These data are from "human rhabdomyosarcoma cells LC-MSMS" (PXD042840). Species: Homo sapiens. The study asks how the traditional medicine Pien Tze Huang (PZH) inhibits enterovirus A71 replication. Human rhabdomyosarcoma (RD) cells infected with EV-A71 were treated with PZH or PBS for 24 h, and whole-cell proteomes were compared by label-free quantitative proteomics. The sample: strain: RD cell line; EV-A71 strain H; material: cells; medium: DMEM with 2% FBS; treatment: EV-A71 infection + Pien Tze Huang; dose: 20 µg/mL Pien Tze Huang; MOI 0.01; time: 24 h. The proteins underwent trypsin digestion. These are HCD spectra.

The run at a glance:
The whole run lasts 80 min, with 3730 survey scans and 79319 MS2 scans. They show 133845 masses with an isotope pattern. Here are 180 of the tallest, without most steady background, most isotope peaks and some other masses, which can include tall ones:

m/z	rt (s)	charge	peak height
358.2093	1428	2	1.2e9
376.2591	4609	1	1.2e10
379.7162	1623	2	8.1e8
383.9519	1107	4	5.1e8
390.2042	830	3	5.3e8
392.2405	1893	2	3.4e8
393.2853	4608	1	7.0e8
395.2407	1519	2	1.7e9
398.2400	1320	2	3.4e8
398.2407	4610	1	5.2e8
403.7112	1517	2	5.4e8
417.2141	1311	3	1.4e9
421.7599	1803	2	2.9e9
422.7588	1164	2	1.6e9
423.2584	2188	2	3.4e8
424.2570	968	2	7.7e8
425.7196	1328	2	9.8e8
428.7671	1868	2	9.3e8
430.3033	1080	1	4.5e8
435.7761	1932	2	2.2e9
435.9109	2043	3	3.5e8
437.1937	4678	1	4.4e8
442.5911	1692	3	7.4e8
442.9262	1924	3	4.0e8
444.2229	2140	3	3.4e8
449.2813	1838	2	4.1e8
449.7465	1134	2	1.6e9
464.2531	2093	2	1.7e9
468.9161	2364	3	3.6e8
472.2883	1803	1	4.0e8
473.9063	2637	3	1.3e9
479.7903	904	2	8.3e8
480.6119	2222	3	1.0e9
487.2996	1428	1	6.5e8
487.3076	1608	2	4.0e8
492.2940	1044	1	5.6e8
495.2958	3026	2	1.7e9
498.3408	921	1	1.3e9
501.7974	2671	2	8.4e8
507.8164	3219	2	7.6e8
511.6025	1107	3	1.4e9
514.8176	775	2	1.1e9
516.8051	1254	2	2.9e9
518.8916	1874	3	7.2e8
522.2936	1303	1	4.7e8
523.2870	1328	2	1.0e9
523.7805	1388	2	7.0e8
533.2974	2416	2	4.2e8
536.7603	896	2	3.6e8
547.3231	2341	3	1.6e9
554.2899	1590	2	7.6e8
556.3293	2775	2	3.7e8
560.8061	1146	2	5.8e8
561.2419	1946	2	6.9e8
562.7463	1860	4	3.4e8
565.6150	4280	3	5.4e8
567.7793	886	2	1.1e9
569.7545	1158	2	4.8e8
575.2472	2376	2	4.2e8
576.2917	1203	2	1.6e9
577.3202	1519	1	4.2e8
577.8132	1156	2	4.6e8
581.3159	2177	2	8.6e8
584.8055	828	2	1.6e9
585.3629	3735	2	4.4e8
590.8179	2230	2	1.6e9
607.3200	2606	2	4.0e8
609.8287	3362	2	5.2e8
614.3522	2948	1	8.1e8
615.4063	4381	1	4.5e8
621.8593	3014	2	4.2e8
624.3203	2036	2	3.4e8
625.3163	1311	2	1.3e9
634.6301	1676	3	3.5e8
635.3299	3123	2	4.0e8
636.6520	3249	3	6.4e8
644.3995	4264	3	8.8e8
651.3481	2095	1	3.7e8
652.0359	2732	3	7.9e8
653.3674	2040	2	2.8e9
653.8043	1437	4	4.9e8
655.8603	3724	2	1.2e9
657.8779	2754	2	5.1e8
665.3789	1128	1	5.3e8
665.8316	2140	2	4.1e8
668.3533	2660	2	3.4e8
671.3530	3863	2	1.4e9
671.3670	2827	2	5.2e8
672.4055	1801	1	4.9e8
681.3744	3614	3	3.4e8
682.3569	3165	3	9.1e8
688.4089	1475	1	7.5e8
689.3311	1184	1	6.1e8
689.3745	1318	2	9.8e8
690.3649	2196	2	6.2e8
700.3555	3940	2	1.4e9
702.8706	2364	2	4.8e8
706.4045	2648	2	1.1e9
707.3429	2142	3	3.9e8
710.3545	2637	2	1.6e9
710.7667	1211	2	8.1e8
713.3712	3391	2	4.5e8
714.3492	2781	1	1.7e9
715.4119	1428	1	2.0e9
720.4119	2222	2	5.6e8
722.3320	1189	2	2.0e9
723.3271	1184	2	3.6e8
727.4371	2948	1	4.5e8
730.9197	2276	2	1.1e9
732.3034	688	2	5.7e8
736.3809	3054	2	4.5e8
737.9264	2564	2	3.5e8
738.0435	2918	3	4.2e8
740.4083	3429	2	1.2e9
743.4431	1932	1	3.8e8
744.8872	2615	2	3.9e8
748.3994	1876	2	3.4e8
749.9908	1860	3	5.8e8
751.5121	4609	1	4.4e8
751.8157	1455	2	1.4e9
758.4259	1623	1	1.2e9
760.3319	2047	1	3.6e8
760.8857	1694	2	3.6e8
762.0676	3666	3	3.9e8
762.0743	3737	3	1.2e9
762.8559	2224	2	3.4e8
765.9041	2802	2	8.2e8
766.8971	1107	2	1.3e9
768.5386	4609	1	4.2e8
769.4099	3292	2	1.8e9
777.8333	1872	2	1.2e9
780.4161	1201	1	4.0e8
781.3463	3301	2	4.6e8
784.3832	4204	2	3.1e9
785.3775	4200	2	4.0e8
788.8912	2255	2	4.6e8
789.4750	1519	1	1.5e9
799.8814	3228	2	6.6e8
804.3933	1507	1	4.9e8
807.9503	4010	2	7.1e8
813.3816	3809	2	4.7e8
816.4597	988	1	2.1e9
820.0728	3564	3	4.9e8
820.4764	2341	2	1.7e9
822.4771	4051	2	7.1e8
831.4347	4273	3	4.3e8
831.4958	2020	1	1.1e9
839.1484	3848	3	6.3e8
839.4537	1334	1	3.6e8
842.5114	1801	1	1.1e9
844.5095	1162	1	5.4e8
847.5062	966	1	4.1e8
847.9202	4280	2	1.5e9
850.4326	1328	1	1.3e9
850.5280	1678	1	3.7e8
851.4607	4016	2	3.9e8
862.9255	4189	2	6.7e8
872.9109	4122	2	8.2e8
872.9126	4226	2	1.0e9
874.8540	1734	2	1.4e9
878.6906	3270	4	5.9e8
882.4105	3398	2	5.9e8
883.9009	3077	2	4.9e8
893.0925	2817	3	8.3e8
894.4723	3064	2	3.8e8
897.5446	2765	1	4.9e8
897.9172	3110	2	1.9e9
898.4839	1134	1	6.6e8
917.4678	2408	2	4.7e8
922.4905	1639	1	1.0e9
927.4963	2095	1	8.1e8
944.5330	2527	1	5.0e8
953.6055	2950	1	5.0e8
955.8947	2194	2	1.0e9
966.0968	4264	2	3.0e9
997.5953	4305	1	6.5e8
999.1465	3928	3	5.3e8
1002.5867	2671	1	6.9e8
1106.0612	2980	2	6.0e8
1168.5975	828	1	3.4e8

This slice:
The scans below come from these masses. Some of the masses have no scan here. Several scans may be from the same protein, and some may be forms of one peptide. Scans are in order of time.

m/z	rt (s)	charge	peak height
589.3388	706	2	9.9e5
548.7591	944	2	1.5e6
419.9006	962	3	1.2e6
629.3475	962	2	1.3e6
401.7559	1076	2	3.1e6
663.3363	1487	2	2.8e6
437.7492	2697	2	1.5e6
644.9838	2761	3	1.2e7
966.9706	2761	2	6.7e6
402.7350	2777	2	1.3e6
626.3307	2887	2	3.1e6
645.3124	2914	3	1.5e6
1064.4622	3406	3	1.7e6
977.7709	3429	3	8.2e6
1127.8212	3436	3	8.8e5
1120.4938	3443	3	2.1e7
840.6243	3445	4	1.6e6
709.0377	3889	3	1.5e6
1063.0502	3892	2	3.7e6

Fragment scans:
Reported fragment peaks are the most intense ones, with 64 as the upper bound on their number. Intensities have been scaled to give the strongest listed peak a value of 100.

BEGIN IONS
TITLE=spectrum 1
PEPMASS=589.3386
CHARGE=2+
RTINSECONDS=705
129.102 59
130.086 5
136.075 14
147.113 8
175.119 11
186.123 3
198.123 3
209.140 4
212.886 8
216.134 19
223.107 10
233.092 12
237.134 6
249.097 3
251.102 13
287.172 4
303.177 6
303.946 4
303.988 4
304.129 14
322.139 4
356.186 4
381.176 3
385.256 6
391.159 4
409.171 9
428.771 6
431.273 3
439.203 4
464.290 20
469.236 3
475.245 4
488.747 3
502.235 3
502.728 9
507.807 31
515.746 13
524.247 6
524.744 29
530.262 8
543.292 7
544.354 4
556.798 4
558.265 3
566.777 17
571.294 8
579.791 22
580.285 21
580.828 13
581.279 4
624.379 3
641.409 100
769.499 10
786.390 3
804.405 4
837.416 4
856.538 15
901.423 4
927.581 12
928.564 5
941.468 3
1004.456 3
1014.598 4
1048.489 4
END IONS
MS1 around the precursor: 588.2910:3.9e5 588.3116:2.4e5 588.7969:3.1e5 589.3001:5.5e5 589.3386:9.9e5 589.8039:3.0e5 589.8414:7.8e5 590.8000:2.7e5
Best match: YSASKPLKGAR
Match probability: 99%
Peak labels:
- 136.075: immonium Y
- 175.119: y1
- 186.123: internal KG
- 198.123: internal SK-18
- 216.134: internal SK
- 223.107: a2
- 233.092: b2-18
- 251.102: b2
- 287.172: internal ASK
- 303.177: y3
- 304.129: b3-18
- 322.139: b3
- 381.176: a4
- 385.256: y7^2+
- 391.159: b4-18
- 409.171: b4
- 428.771: y8^2+
- 431.273: y4
- 464.290: y9^2+
- 507.807: y10^2+
- 544.354: y5
- 580.828: p-17^2+
- 624.379: y6-17
- 641.409: y6
- 769.499: y7
- 856.538: y8
- 927.581: y9
- 1014.598: y10

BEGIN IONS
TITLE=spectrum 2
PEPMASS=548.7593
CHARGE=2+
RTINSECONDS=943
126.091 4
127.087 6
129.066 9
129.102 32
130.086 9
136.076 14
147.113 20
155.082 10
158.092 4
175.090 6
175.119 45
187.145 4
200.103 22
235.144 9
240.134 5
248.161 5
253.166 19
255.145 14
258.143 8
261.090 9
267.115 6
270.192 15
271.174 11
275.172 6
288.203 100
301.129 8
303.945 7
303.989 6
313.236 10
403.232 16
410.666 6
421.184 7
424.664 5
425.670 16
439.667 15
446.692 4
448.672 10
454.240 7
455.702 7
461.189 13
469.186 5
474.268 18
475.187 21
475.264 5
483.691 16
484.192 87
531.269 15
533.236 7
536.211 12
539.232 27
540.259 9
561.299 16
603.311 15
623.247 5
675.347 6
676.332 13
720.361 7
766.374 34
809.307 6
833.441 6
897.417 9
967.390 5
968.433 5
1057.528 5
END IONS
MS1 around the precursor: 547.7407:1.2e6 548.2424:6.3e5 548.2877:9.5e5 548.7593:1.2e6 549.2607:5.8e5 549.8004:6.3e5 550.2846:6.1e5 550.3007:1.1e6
Best match: LRC(+47.98)DSADLR
Match probability: 90%
Peak labels:
- 158.092: y1-17
- 175.119: y1
- 253.166: b2-17
- 270.192: b2
- 271.174: y2-17
- 288.203: y2
- 403.232: y3
- 421.184: b3
- 474.268: y4
- 536.211: b4
- 561.299: y5
- 623.247: b5
- 676.332: y6
- 809.307: b7

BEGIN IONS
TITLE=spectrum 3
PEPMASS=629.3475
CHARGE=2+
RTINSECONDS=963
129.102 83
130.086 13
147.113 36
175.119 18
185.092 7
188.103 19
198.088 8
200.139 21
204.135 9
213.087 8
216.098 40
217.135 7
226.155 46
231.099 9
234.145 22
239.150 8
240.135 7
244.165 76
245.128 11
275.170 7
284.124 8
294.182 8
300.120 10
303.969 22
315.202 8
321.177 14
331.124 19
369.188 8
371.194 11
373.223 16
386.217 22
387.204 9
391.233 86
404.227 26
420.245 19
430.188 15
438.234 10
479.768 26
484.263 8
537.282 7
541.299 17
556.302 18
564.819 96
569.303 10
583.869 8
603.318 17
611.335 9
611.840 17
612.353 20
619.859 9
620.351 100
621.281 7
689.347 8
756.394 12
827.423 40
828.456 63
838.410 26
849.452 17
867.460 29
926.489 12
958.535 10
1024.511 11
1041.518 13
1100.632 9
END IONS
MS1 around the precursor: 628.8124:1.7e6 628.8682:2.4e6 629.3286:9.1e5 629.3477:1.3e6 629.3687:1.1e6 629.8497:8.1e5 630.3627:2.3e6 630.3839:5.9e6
Best match: ETAKPKPDPFK
Match probability: 99%
Peak labels:
- 129.102: y1-18
- 130.086: y1-17
- 147.113: y1
- 213.087: b2-18
- 231.099: b2
- 284.124: b3-18
- 294.182: y2
- 373.223: y3-18
- 391.233: y3
- 438.234: internal PKPD
- 556.302: b10^2+
- 564.819: y10^2+
- 603.318: y5
- 620.351: p-18^2+
- 828.456: y7
- 849.452: b8-18
- 867.460: b8
Further peaks fit a co-eluting peptide: NTDVAQSPEAPK [z=2] - b2 216.098, y2 244.165, y3 315.202, b3 331.124, y5 541.299, y7 756.394, y8 827.423, y9 926.489, y10 1041.518

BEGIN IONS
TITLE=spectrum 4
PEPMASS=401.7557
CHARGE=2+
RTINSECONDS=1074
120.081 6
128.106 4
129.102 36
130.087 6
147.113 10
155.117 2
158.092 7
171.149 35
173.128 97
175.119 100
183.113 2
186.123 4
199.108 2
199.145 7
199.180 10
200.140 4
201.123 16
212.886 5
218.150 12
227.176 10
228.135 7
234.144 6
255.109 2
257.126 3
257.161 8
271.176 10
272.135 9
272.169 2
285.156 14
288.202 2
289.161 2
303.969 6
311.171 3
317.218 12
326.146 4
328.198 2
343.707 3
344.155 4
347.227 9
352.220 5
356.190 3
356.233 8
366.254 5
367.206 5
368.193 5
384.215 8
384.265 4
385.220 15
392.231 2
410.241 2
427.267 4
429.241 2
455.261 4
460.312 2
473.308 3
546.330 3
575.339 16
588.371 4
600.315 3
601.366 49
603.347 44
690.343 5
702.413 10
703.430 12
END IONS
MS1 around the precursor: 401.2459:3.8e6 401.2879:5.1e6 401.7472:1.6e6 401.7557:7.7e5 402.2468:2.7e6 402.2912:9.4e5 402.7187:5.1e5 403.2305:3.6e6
Best match: VKDILSK
Match probability: 90%
Peak labels:
- 129.102: y1-18
- 130.087: y1-17
- 147.113: y1
- 234.144: y2
- 343.707: y6-17^2+
- 347.227: y3
- 352.220: y6^2+
- 460.312: y4
- 575.339: y5
- 703.430: y6

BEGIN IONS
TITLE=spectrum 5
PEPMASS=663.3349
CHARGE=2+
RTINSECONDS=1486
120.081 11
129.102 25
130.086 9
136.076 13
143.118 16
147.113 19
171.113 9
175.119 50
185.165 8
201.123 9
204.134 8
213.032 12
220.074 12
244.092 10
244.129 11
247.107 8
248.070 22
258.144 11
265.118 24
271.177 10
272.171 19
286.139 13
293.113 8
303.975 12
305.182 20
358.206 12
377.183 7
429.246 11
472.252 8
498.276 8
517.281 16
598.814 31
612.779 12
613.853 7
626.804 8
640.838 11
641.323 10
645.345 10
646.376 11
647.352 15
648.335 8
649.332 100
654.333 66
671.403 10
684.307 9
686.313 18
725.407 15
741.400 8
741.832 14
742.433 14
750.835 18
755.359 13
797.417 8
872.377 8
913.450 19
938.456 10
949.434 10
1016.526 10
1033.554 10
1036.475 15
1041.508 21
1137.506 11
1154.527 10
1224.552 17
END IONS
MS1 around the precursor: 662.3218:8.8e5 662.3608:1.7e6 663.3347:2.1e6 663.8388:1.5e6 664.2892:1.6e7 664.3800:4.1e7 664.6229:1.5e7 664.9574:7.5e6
Best match: EYSGFAGVSRPR
Match probability: 99%
Peak labels:
- 120.081: immonium F
- 136.076: immonium Y
- 175.119: y1
- 244.129: internal GVS
- 265.118: a2
- 272.171: y2
- 293.113: b2
- 498.276: y4-17
- 517.281: y10^2+
- 598.814: y11^2+
- 654.333: p-18^2+
- 725.407: y7-17
- 742.433: y7
- 1016.526: y10-17
- 1033.554: y10
Further peaks fit a co-eluting peptide: SC(+57.02)SGVEFSTSGHAYTDTGK [z=3] - y1 147.113, y2 204.134, b2 248.070, y3 305.182, y7 755.359, y9 949.434, y10 1036.475, y12 1224.552

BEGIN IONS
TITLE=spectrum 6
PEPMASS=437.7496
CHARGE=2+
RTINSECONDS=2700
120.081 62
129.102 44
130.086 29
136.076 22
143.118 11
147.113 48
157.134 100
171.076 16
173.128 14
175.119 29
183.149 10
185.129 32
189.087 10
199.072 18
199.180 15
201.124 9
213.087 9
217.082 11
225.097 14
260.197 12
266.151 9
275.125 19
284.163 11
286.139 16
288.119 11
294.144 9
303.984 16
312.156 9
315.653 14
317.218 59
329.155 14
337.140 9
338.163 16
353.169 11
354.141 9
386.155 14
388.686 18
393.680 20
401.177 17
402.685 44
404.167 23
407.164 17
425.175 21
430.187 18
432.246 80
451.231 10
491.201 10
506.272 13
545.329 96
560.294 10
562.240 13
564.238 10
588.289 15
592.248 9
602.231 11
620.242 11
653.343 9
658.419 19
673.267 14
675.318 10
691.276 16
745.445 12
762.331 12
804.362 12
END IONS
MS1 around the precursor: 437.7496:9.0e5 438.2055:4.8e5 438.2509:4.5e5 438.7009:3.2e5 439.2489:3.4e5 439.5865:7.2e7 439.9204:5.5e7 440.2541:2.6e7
Best match: ESLIDGIK
Match probability: 50%
Lower-ranked matches: ESILDGLK, probability 50%
The I/L forms fit the peaks equally well.
Peak labels (best match):
- 129.102: y1-18
- 130.086: y1-17
- 147.113: y1
- 189.087: a2
- 199.072: b2-18
- 217.082: b2
- 260.197: y2
- 286.139: internal IDG
- 312.156: b3-18
- 317.218: y3
- 432.246: y4
- 545.329: y5
- 658.419: y6
- 745.445: y7

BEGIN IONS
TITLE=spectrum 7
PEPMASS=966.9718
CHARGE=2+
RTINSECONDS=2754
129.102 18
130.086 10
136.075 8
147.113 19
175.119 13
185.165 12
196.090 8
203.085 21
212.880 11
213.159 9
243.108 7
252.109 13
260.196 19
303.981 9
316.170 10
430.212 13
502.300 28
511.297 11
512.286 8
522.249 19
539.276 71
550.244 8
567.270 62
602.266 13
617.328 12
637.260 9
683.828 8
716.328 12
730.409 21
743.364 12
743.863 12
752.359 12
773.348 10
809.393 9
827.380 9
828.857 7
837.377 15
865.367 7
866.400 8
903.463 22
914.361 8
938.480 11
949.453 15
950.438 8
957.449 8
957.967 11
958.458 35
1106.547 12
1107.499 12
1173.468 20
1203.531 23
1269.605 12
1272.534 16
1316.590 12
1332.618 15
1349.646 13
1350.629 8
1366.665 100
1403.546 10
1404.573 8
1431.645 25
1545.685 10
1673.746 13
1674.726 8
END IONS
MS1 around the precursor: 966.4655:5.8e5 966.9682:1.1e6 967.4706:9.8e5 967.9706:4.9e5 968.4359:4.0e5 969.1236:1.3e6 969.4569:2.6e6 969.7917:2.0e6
Best match: MALNHPYFNDLDNQIK
Match probability: 99%
Peak labels:
- 129.102: y1-18
- 130.086: y1-17
- 136.075: immonium Y
- 147.113: y1
- 203.085: b2
- 243.108: internal NQ
- 252.109: internal NH
- 260.196: y2
- 316.170: b3
- 430.212: b4
- 502.300: y4
- 539.276: a5
- 550.244: b5-17
- 567.270: b5
- 602.266: b10^2+
- 617.328: y5
- 637.260: internal PYFND
- 683.828: y11^2+
- 716.328: b12^2+
- 730.409: y6
- 743.364: y12-18^2+
- 743.863: y12-17^2+
- 752.359: y12^2+
- 773.348: b13^2+
- 809.393: y13^2+
- 827.380: b7
- 828.857: b14-17^2+
- 837.377: b14^2+
- 957.967: p-18^2+
- 958.458: p-17^2+
- 1106.547: y9
- 1203.531: b10
- 1269.605: y10
- 1316.590: b11
- 1349.646: y11-17
- 1366.665: y11
- 1431.645: b12
- 1545.685: b13
- 1673.746: b14

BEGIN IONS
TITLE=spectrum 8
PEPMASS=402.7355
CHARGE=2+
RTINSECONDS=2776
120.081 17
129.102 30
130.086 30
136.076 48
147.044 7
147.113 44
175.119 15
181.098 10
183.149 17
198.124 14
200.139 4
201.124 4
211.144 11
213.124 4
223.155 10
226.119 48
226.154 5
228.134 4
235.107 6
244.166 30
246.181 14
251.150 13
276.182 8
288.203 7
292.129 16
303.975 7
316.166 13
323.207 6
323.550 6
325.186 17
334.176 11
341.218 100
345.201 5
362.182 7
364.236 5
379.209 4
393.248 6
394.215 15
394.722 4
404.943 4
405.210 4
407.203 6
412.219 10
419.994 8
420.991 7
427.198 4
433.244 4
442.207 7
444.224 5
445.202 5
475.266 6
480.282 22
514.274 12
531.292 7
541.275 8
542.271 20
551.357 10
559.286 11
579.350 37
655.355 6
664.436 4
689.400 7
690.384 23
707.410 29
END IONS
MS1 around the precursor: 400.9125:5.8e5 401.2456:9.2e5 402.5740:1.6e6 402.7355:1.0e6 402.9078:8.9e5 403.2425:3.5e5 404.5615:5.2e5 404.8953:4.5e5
Best match: PQSVFVK
Match probability: 70%
Lower-ranked matches: something unlisted, probability 30%
Peak labels:
- 120.081: immonium F
- 129.102: y1-18
- 130.086: y1-17
- 147.113: y1
- 198.124: a2
- 226.119: b2
- 246.181: y2
- 316.166: internal SVF-18
- 334.176: internal SVF
- 345.201: y6-18^2+
- 393.248: y3
- 412.219: b4
- 433.244: internal SVFV
- 531.292: a5
- 541.275: b5-18
- 559.286: b5
- 579.350: y5
- 689.400: y6-18
- 690.384: y6-17
- 707.410: y6
Further peaks fit a co-eluting peptide: YQIHIPLPPK [z=3] - y2 244.166, b2 292.129, y3 341.218, b3 405.210, b4 542.271, y5 551.357, b5 655.355, y6 664.436

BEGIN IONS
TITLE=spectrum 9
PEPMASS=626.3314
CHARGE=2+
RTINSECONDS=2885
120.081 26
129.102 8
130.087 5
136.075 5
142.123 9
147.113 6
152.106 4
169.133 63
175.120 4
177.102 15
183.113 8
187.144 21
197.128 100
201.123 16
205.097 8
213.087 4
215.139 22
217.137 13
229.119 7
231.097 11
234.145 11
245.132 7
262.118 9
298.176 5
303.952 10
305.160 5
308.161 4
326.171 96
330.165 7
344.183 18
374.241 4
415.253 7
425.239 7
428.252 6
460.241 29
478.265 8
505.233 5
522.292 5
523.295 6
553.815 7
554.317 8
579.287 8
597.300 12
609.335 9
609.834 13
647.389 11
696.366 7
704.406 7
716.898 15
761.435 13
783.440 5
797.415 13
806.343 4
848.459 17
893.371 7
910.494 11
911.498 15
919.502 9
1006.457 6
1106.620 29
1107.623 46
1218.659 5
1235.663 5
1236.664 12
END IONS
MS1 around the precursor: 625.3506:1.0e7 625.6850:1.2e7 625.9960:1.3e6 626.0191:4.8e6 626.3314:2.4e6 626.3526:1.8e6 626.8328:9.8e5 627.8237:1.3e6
Best match: FGGAASGPTALFR
Match probability: 90%
Peak labels:
- 120.081: immonium F
- 175.120: y1
- 177.102: a2
- 205.097: b2
- 262.118: b3
- 305.160: y2-17
- 704.406: y6
- 761.435: y7
- 848.459: y8
- 919.502: y9

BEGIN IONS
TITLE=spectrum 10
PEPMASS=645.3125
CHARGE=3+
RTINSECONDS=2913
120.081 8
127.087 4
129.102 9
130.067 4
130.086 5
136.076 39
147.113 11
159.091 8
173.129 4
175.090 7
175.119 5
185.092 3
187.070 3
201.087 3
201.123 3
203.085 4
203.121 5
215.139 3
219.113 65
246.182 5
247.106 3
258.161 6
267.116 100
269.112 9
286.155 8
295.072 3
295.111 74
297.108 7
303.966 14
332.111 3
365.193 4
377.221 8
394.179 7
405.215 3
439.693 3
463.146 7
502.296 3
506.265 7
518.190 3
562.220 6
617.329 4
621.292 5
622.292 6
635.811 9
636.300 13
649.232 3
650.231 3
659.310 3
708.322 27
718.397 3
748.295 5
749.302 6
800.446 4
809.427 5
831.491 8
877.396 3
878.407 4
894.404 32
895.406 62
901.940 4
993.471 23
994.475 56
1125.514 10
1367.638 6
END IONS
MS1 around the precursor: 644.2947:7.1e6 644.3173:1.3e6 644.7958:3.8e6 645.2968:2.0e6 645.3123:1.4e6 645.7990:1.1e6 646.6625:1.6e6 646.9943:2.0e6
Best match: MALNHPYFN(+0.98)DLDNQIK
Match probability: 30%
Lower-ranked matches: MALN(+0.98)HPYFNDLDNQIK, probability 5%; something unlisted, probability 65%
The fragments leave the site open.
Peak labels (best match):
- 120.081: immonium F
- 129.102: y1-18
- 130.086: y1-17
- 136.076: immonium Y
- 147.113: y1
- 175.090: a2
- 203.085: b2
- 502.296: y4
- 617.329: y5
- 635.811: y10^2+
- 659.310: b11^2+
- 894.404: b15^2+
- 901.940: y15^2+
- 1367.638: y11

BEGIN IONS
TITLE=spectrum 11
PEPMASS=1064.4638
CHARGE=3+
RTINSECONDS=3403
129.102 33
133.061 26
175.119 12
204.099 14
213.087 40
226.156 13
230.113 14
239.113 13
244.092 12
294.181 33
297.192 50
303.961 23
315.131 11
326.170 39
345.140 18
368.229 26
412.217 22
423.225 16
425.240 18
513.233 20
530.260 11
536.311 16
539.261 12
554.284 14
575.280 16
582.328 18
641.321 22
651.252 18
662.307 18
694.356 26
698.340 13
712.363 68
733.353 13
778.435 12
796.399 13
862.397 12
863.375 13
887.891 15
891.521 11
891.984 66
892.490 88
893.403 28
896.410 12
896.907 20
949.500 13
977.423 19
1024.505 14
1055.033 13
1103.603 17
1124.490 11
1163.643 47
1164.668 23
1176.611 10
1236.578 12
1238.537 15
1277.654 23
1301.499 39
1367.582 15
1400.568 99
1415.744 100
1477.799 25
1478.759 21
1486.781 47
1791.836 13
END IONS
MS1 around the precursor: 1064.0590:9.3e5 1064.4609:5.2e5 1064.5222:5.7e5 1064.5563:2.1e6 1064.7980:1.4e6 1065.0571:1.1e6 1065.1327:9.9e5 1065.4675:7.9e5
Best match: KPEDIDEEDDDVPDLVENFDEASKNEAN
Match probability: 99%
Peak labels:
- 133.061: y1
- 204.099: y2
- 226.156: b2
- 315.131: y3-18
- 326.170: internal PDL
- 425.240: internal VPDL
- 554.284: internal PDLVE
- 575.280: y5
- 651.252: b11^2+
- 662.307: y6
- 698.340: b6
- 733.353: y7
- 862.397: y8
- 863.375: b15^2+
- 887.891: y16-17^2+
- 896.410: y16^2+
- 896.907: y16^2+ isotope
- 977.423: y9
- 1124.490: y10
- 1238.537: y11
- 1301.499: b11
- 1367.582: y12
- 1400.568: b12
- 1791.836: y16

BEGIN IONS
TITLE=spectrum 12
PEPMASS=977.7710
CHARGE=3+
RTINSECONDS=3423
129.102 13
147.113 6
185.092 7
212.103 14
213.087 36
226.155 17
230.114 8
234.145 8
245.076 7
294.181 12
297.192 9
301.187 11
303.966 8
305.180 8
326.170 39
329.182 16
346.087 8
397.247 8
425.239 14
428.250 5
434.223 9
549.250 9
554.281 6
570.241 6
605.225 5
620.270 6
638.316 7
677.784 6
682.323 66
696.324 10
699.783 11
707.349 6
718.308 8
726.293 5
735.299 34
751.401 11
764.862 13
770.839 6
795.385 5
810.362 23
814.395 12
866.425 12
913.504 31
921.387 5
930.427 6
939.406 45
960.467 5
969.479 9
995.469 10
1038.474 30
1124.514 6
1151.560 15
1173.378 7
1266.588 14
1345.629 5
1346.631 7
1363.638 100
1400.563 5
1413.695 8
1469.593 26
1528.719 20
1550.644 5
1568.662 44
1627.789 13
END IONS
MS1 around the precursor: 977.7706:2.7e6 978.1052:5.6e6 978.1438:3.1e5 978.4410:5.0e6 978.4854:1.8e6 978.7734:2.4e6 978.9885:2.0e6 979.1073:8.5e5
Best match: APKPEDIDEEDDDVPDLVENFDEASK
Match probability: 99%
Peak labels:
- 129.102: y1-18
- 147.113: y1
- 185.092: internal PD-28
- 213.087: internal PD
- 226.155: internal PK
- 234.145: y2
- 245.076: internal ED
- 297.192: b3
- 305.180: y3
- 326.170: internal PDL
- 346.087: internal DDD
- 425.239: internal VPDL
- 434.223: y4
- 549.250: y5
- 554.281: internal PDLVE
- 570.241: internal PEDID
- 620.270: b11^2+
- 638.316: b6
- 677.784: b12^2+
- 682.323: y12^2+
- 696.324: y6
- 726.293: b13-18^2+
- 735.299: b13^2+
- 751.401: b7
- 810.362: y7
- 866.425: b8
- 921.387: y8-18
- 939.406: y8
- 995.469: b9
- 1038.474: y9
- 1124.514: b10
- 1151.560: y10
- 1266.588: y11
- 1345.629: y12-18
- 1346.631: y12-18 isotope
- 1363.638: y12
- 1469.593: b13
- 1550.644: b14-18
- 1568.662: b14

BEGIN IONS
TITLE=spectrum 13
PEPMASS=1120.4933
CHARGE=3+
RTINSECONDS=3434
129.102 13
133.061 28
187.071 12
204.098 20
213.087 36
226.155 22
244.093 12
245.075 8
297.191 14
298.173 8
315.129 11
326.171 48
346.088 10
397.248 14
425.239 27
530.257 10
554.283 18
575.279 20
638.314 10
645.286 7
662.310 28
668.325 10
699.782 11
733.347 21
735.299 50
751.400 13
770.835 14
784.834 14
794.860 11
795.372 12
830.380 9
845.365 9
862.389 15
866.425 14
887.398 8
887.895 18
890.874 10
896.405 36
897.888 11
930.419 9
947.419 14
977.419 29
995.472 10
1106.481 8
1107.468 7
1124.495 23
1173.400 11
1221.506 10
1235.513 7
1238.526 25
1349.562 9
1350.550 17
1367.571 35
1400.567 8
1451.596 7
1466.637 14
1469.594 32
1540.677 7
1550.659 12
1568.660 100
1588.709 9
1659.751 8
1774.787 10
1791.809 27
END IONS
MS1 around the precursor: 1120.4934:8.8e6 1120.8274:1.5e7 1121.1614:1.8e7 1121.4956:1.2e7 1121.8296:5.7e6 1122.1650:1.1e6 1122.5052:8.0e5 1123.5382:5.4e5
Relative to scan 11, the neutral mass is about 168.09 Da heavier. Shared peaks include that scan's y6, y7, y8, y9, y11, y12, y16 and y16^2+. Moved by the same mass, divided by the ion's charge: that scan's b6 to 866.425 (b8 here), b11 to 1469.594 (b13 here), b11^2+ to 735.299 (b13^2+ here), b12 to 1568.660 (b14 here), b15^2+ to 947.419 (b17^2+ here).
Best match: APKPEDIDEEDDDVPDLVENFDEASKNEAN
Match probability: 99%
Peak labels:
- 133.061: y1
- 187.071: y2-17
- 204.098: y2
- 213.087: internal PD
- 226.155: internal PK
- 244.093: internal EN
- 245.075: internal ED
- 297.191: b3
- 315.129: y3-18
- 326.171: internal PDL
- 346.088: internal DDD
- 425.239: internal VPDL
- 554.283: internal PDLVE
- 575.279: y5
- 638.314: b6
- 645.286: y6-17
- 662.310: y6
- 668.325: internal PDLVEN
- 733.347: y7
- 735.299: b13^2+
- 751.400: b7
- 784.834: b14^2+
- 845.365: y8-17
- 862.389: y8
- 866.425: b8
- 887.398: y16-18^2+
- 887.895: y16-17^2+
- 890.874: b16^2+
- 896.405: y16^2+
- 947.419: b17^2+
- 977.419: y9
- 995.472: b9
- 1238.526: y11
- 1350.550: y12-17
- 1367.571: y12
- 1466.637: y13
- 1469.594: b13
- 1550.659: b14-18
- 1568.660: b14
- 1774.787: y16-17
- 1791.809: y16

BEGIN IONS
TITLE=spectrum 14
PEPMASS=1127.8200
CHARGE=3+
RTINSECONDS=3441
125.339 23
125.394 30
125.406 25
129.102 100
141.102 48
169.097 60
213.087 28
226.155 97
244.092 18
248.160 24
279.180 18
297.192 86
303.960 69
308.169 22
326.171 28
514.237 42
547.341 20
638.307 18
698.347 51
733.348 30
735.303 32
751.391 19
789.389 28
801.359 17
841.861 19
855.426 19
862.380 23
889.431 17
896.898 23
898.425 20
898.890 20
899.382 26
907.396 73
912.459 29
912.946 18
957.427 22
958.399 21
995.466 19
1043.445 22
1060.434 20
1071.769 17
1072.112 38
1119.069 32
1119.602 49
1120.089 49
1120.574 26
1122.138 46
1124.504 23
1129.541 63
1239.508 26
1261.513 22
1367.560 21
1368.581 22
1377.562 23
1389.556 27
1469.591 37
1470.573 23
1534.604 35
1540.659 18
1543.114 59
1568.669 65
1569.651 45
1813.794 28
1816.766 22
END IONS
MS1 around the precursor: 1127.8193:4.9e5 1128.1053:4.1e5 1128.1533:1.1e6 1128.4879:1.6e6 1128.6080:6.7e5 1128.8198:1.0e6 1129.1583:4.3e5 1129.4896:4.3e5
Best match: APKPEDIDEEDDDVPDLVENFDEASKNEAN with a sodium ion in place of a proton (+21.982 Da) (unlocalised)
Match probability: 40%
Lower-ranked matches: something unlisted, probability 60%
Peak labels:
- 141.102: a2
- 169.097: b2
- 279.180: b3-18
- 297.192: b3
- 326.171: internal PDL
- 638.307: b6
- 733.348: y7
- 735.303: b13^2+
- 751.391: b7
- 801.359: y14^2+
- 862.380: y8
- 898.890: y16-17^2+
- 907.396: y16^2+
- 995.466: b9
- 1122.138: p-17^3+
- 1124.504: b10
- 1389.556: y12
- 1469.591: b13
- 1534.604: y27-17^2+
- 1540.659: a14
- 1543.114: y27^2+
- 1568.669: b14
- 1813.794: y16

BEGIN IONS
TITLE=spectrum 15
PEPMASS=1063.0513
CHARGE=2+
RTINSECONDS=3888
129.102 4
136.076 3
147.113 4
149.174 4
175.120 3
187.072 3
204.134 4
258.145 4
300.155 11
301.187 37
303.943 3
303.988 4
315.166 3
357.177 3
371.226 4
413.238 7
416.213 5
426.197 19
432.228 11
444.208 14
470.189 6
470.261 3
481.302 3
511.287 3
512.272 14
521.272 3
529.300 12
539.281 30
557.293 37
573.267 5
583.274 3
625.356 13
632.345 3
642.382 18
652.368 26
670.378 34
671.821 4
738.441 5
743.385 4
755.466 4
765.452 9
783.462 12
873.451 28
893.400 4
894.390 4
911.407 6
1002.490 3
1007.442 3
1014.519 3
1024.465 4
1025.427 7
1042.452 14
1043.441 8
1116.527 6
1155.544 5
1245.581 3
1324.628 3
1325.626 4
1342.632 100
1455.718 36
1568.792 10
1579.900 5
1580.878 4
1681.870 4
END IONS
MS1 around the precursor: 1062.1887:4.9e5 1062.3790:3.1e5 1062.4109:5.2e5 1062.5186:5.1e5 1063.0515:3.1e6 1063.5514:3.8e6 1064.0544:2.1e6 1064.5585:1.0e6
Best match: SGLGELILPENEPGSSIMPGK
Match probability: 99%
Peak labels:
- 129.102: y1-18
- 147.113: y1
- 187.072: internal GE
- 204.134: y2
- 258.145: b3
- 300.155: internal LGE
- 301.187: y3
- 315.166: b4
- 357.177: internal GLGE
- 413.238: internal LGEL
- 416.213: a5
- 426.197: b5-18
- 432.228: y4
- 444.208: b5
- 470.189: internal PENE
- 529.300: a6
- 539.281: b6-18
- 557.293: b6
- 573.267: internal PGSSIM
- 632.345: y6
- 642.382: a7
- 652.368: b7-18
- 670.378: b7
- 671.821: y13^2+
- 755.466: a8
- 765.452: b8-18
- 783.462: b8
- 873.451: y9
- 1002.490: y10
- 1116.527: y11
- 1245.581: y12
- 1324.628: y13-18
- 1325.626: y13-18 isotope
- 1342.632: y13
- 1455.718: y14
- 1568.792: y15
- 1681.870: y16

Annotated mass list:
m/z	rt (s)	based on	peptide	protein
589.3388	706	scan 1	YSASKPLKGAR	AHCY
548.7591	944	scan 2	LRC(+47.98)DSADLR	BCLAF1
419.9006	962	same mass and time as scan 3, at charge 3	ETAKPKPDPFK	AKAP8
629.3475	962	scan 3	ETAKPKPDPFK	AKAP8
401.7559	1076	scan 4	VKDILSK	FAM98B
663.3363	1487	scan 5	EYSGFAGVSRPR	BCLAF1
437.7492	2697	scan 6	ESLIDGIK (I or L uncertain)	AHCY (or a close relative)
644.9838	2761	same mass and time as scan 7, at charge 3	MALNHPYFNDLDNQIK	CDK1
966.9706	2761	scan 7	MALNHPYFNDLDNQIK	CDK1
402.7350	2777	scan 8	PQSVFVK (uncertain)	-
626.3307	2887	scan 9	FGGAASGPTALFR	SMTNL1
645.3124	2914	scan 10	MALNHPYFN(+0.98)DLDNQIK (only a guess)	CDK1, if the peptide is right
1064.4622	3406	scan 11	KPEDIDEEDDDVPDLVENFDEASKNEAN	BTF3L4
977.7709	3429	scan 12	APKPEDIDEEDDDVPDLVENFDEASK	BTF3L4
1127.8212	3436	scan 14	APKPEDIDEEDDDVPDLVENFDEASKNEAN and a sodium ion in place of a proton (+21.982 Da), position not fixed by the fragments (only a guess)	BTF3L4, if the peptide is right
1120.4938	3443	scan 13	APKPEDIDEEDDDVPDLVENFDEASKNEAN	BTF3L4
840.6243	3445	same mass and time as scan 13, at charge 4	APKPEDIDEEDDDVPDLVENFDEASKNEAN	BTF3L4
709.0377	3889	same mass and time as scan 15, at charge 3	SGLGELILPENEPGSSIMPGK	FH
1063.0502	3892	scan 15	SGLGELILPENEPGSSIMPGK	FH

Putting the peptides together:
- Scans 1 and 6: 2 peptides of Adenosylhomocysteinase (AHCY, P23526). These scans cover residues 39-49 and 197-204 of its 432 residues. 1 of the peptides could also come from a close relative.
- Scans 2 and 5: 2 peptides of Bcl-2-associated transcription factor 1 (BCLAF1, Q9NYF8). These scans cover residues 686-694 and 785-796 of its 920 residues.
- Scans 11, 12 and 13: 3 peptides of Transcription factor BTF3 homolog 4 (BTF3L4, Q96K17). These scans cover residues 129-158 of its 158 residues. Scan 14 may belong here too.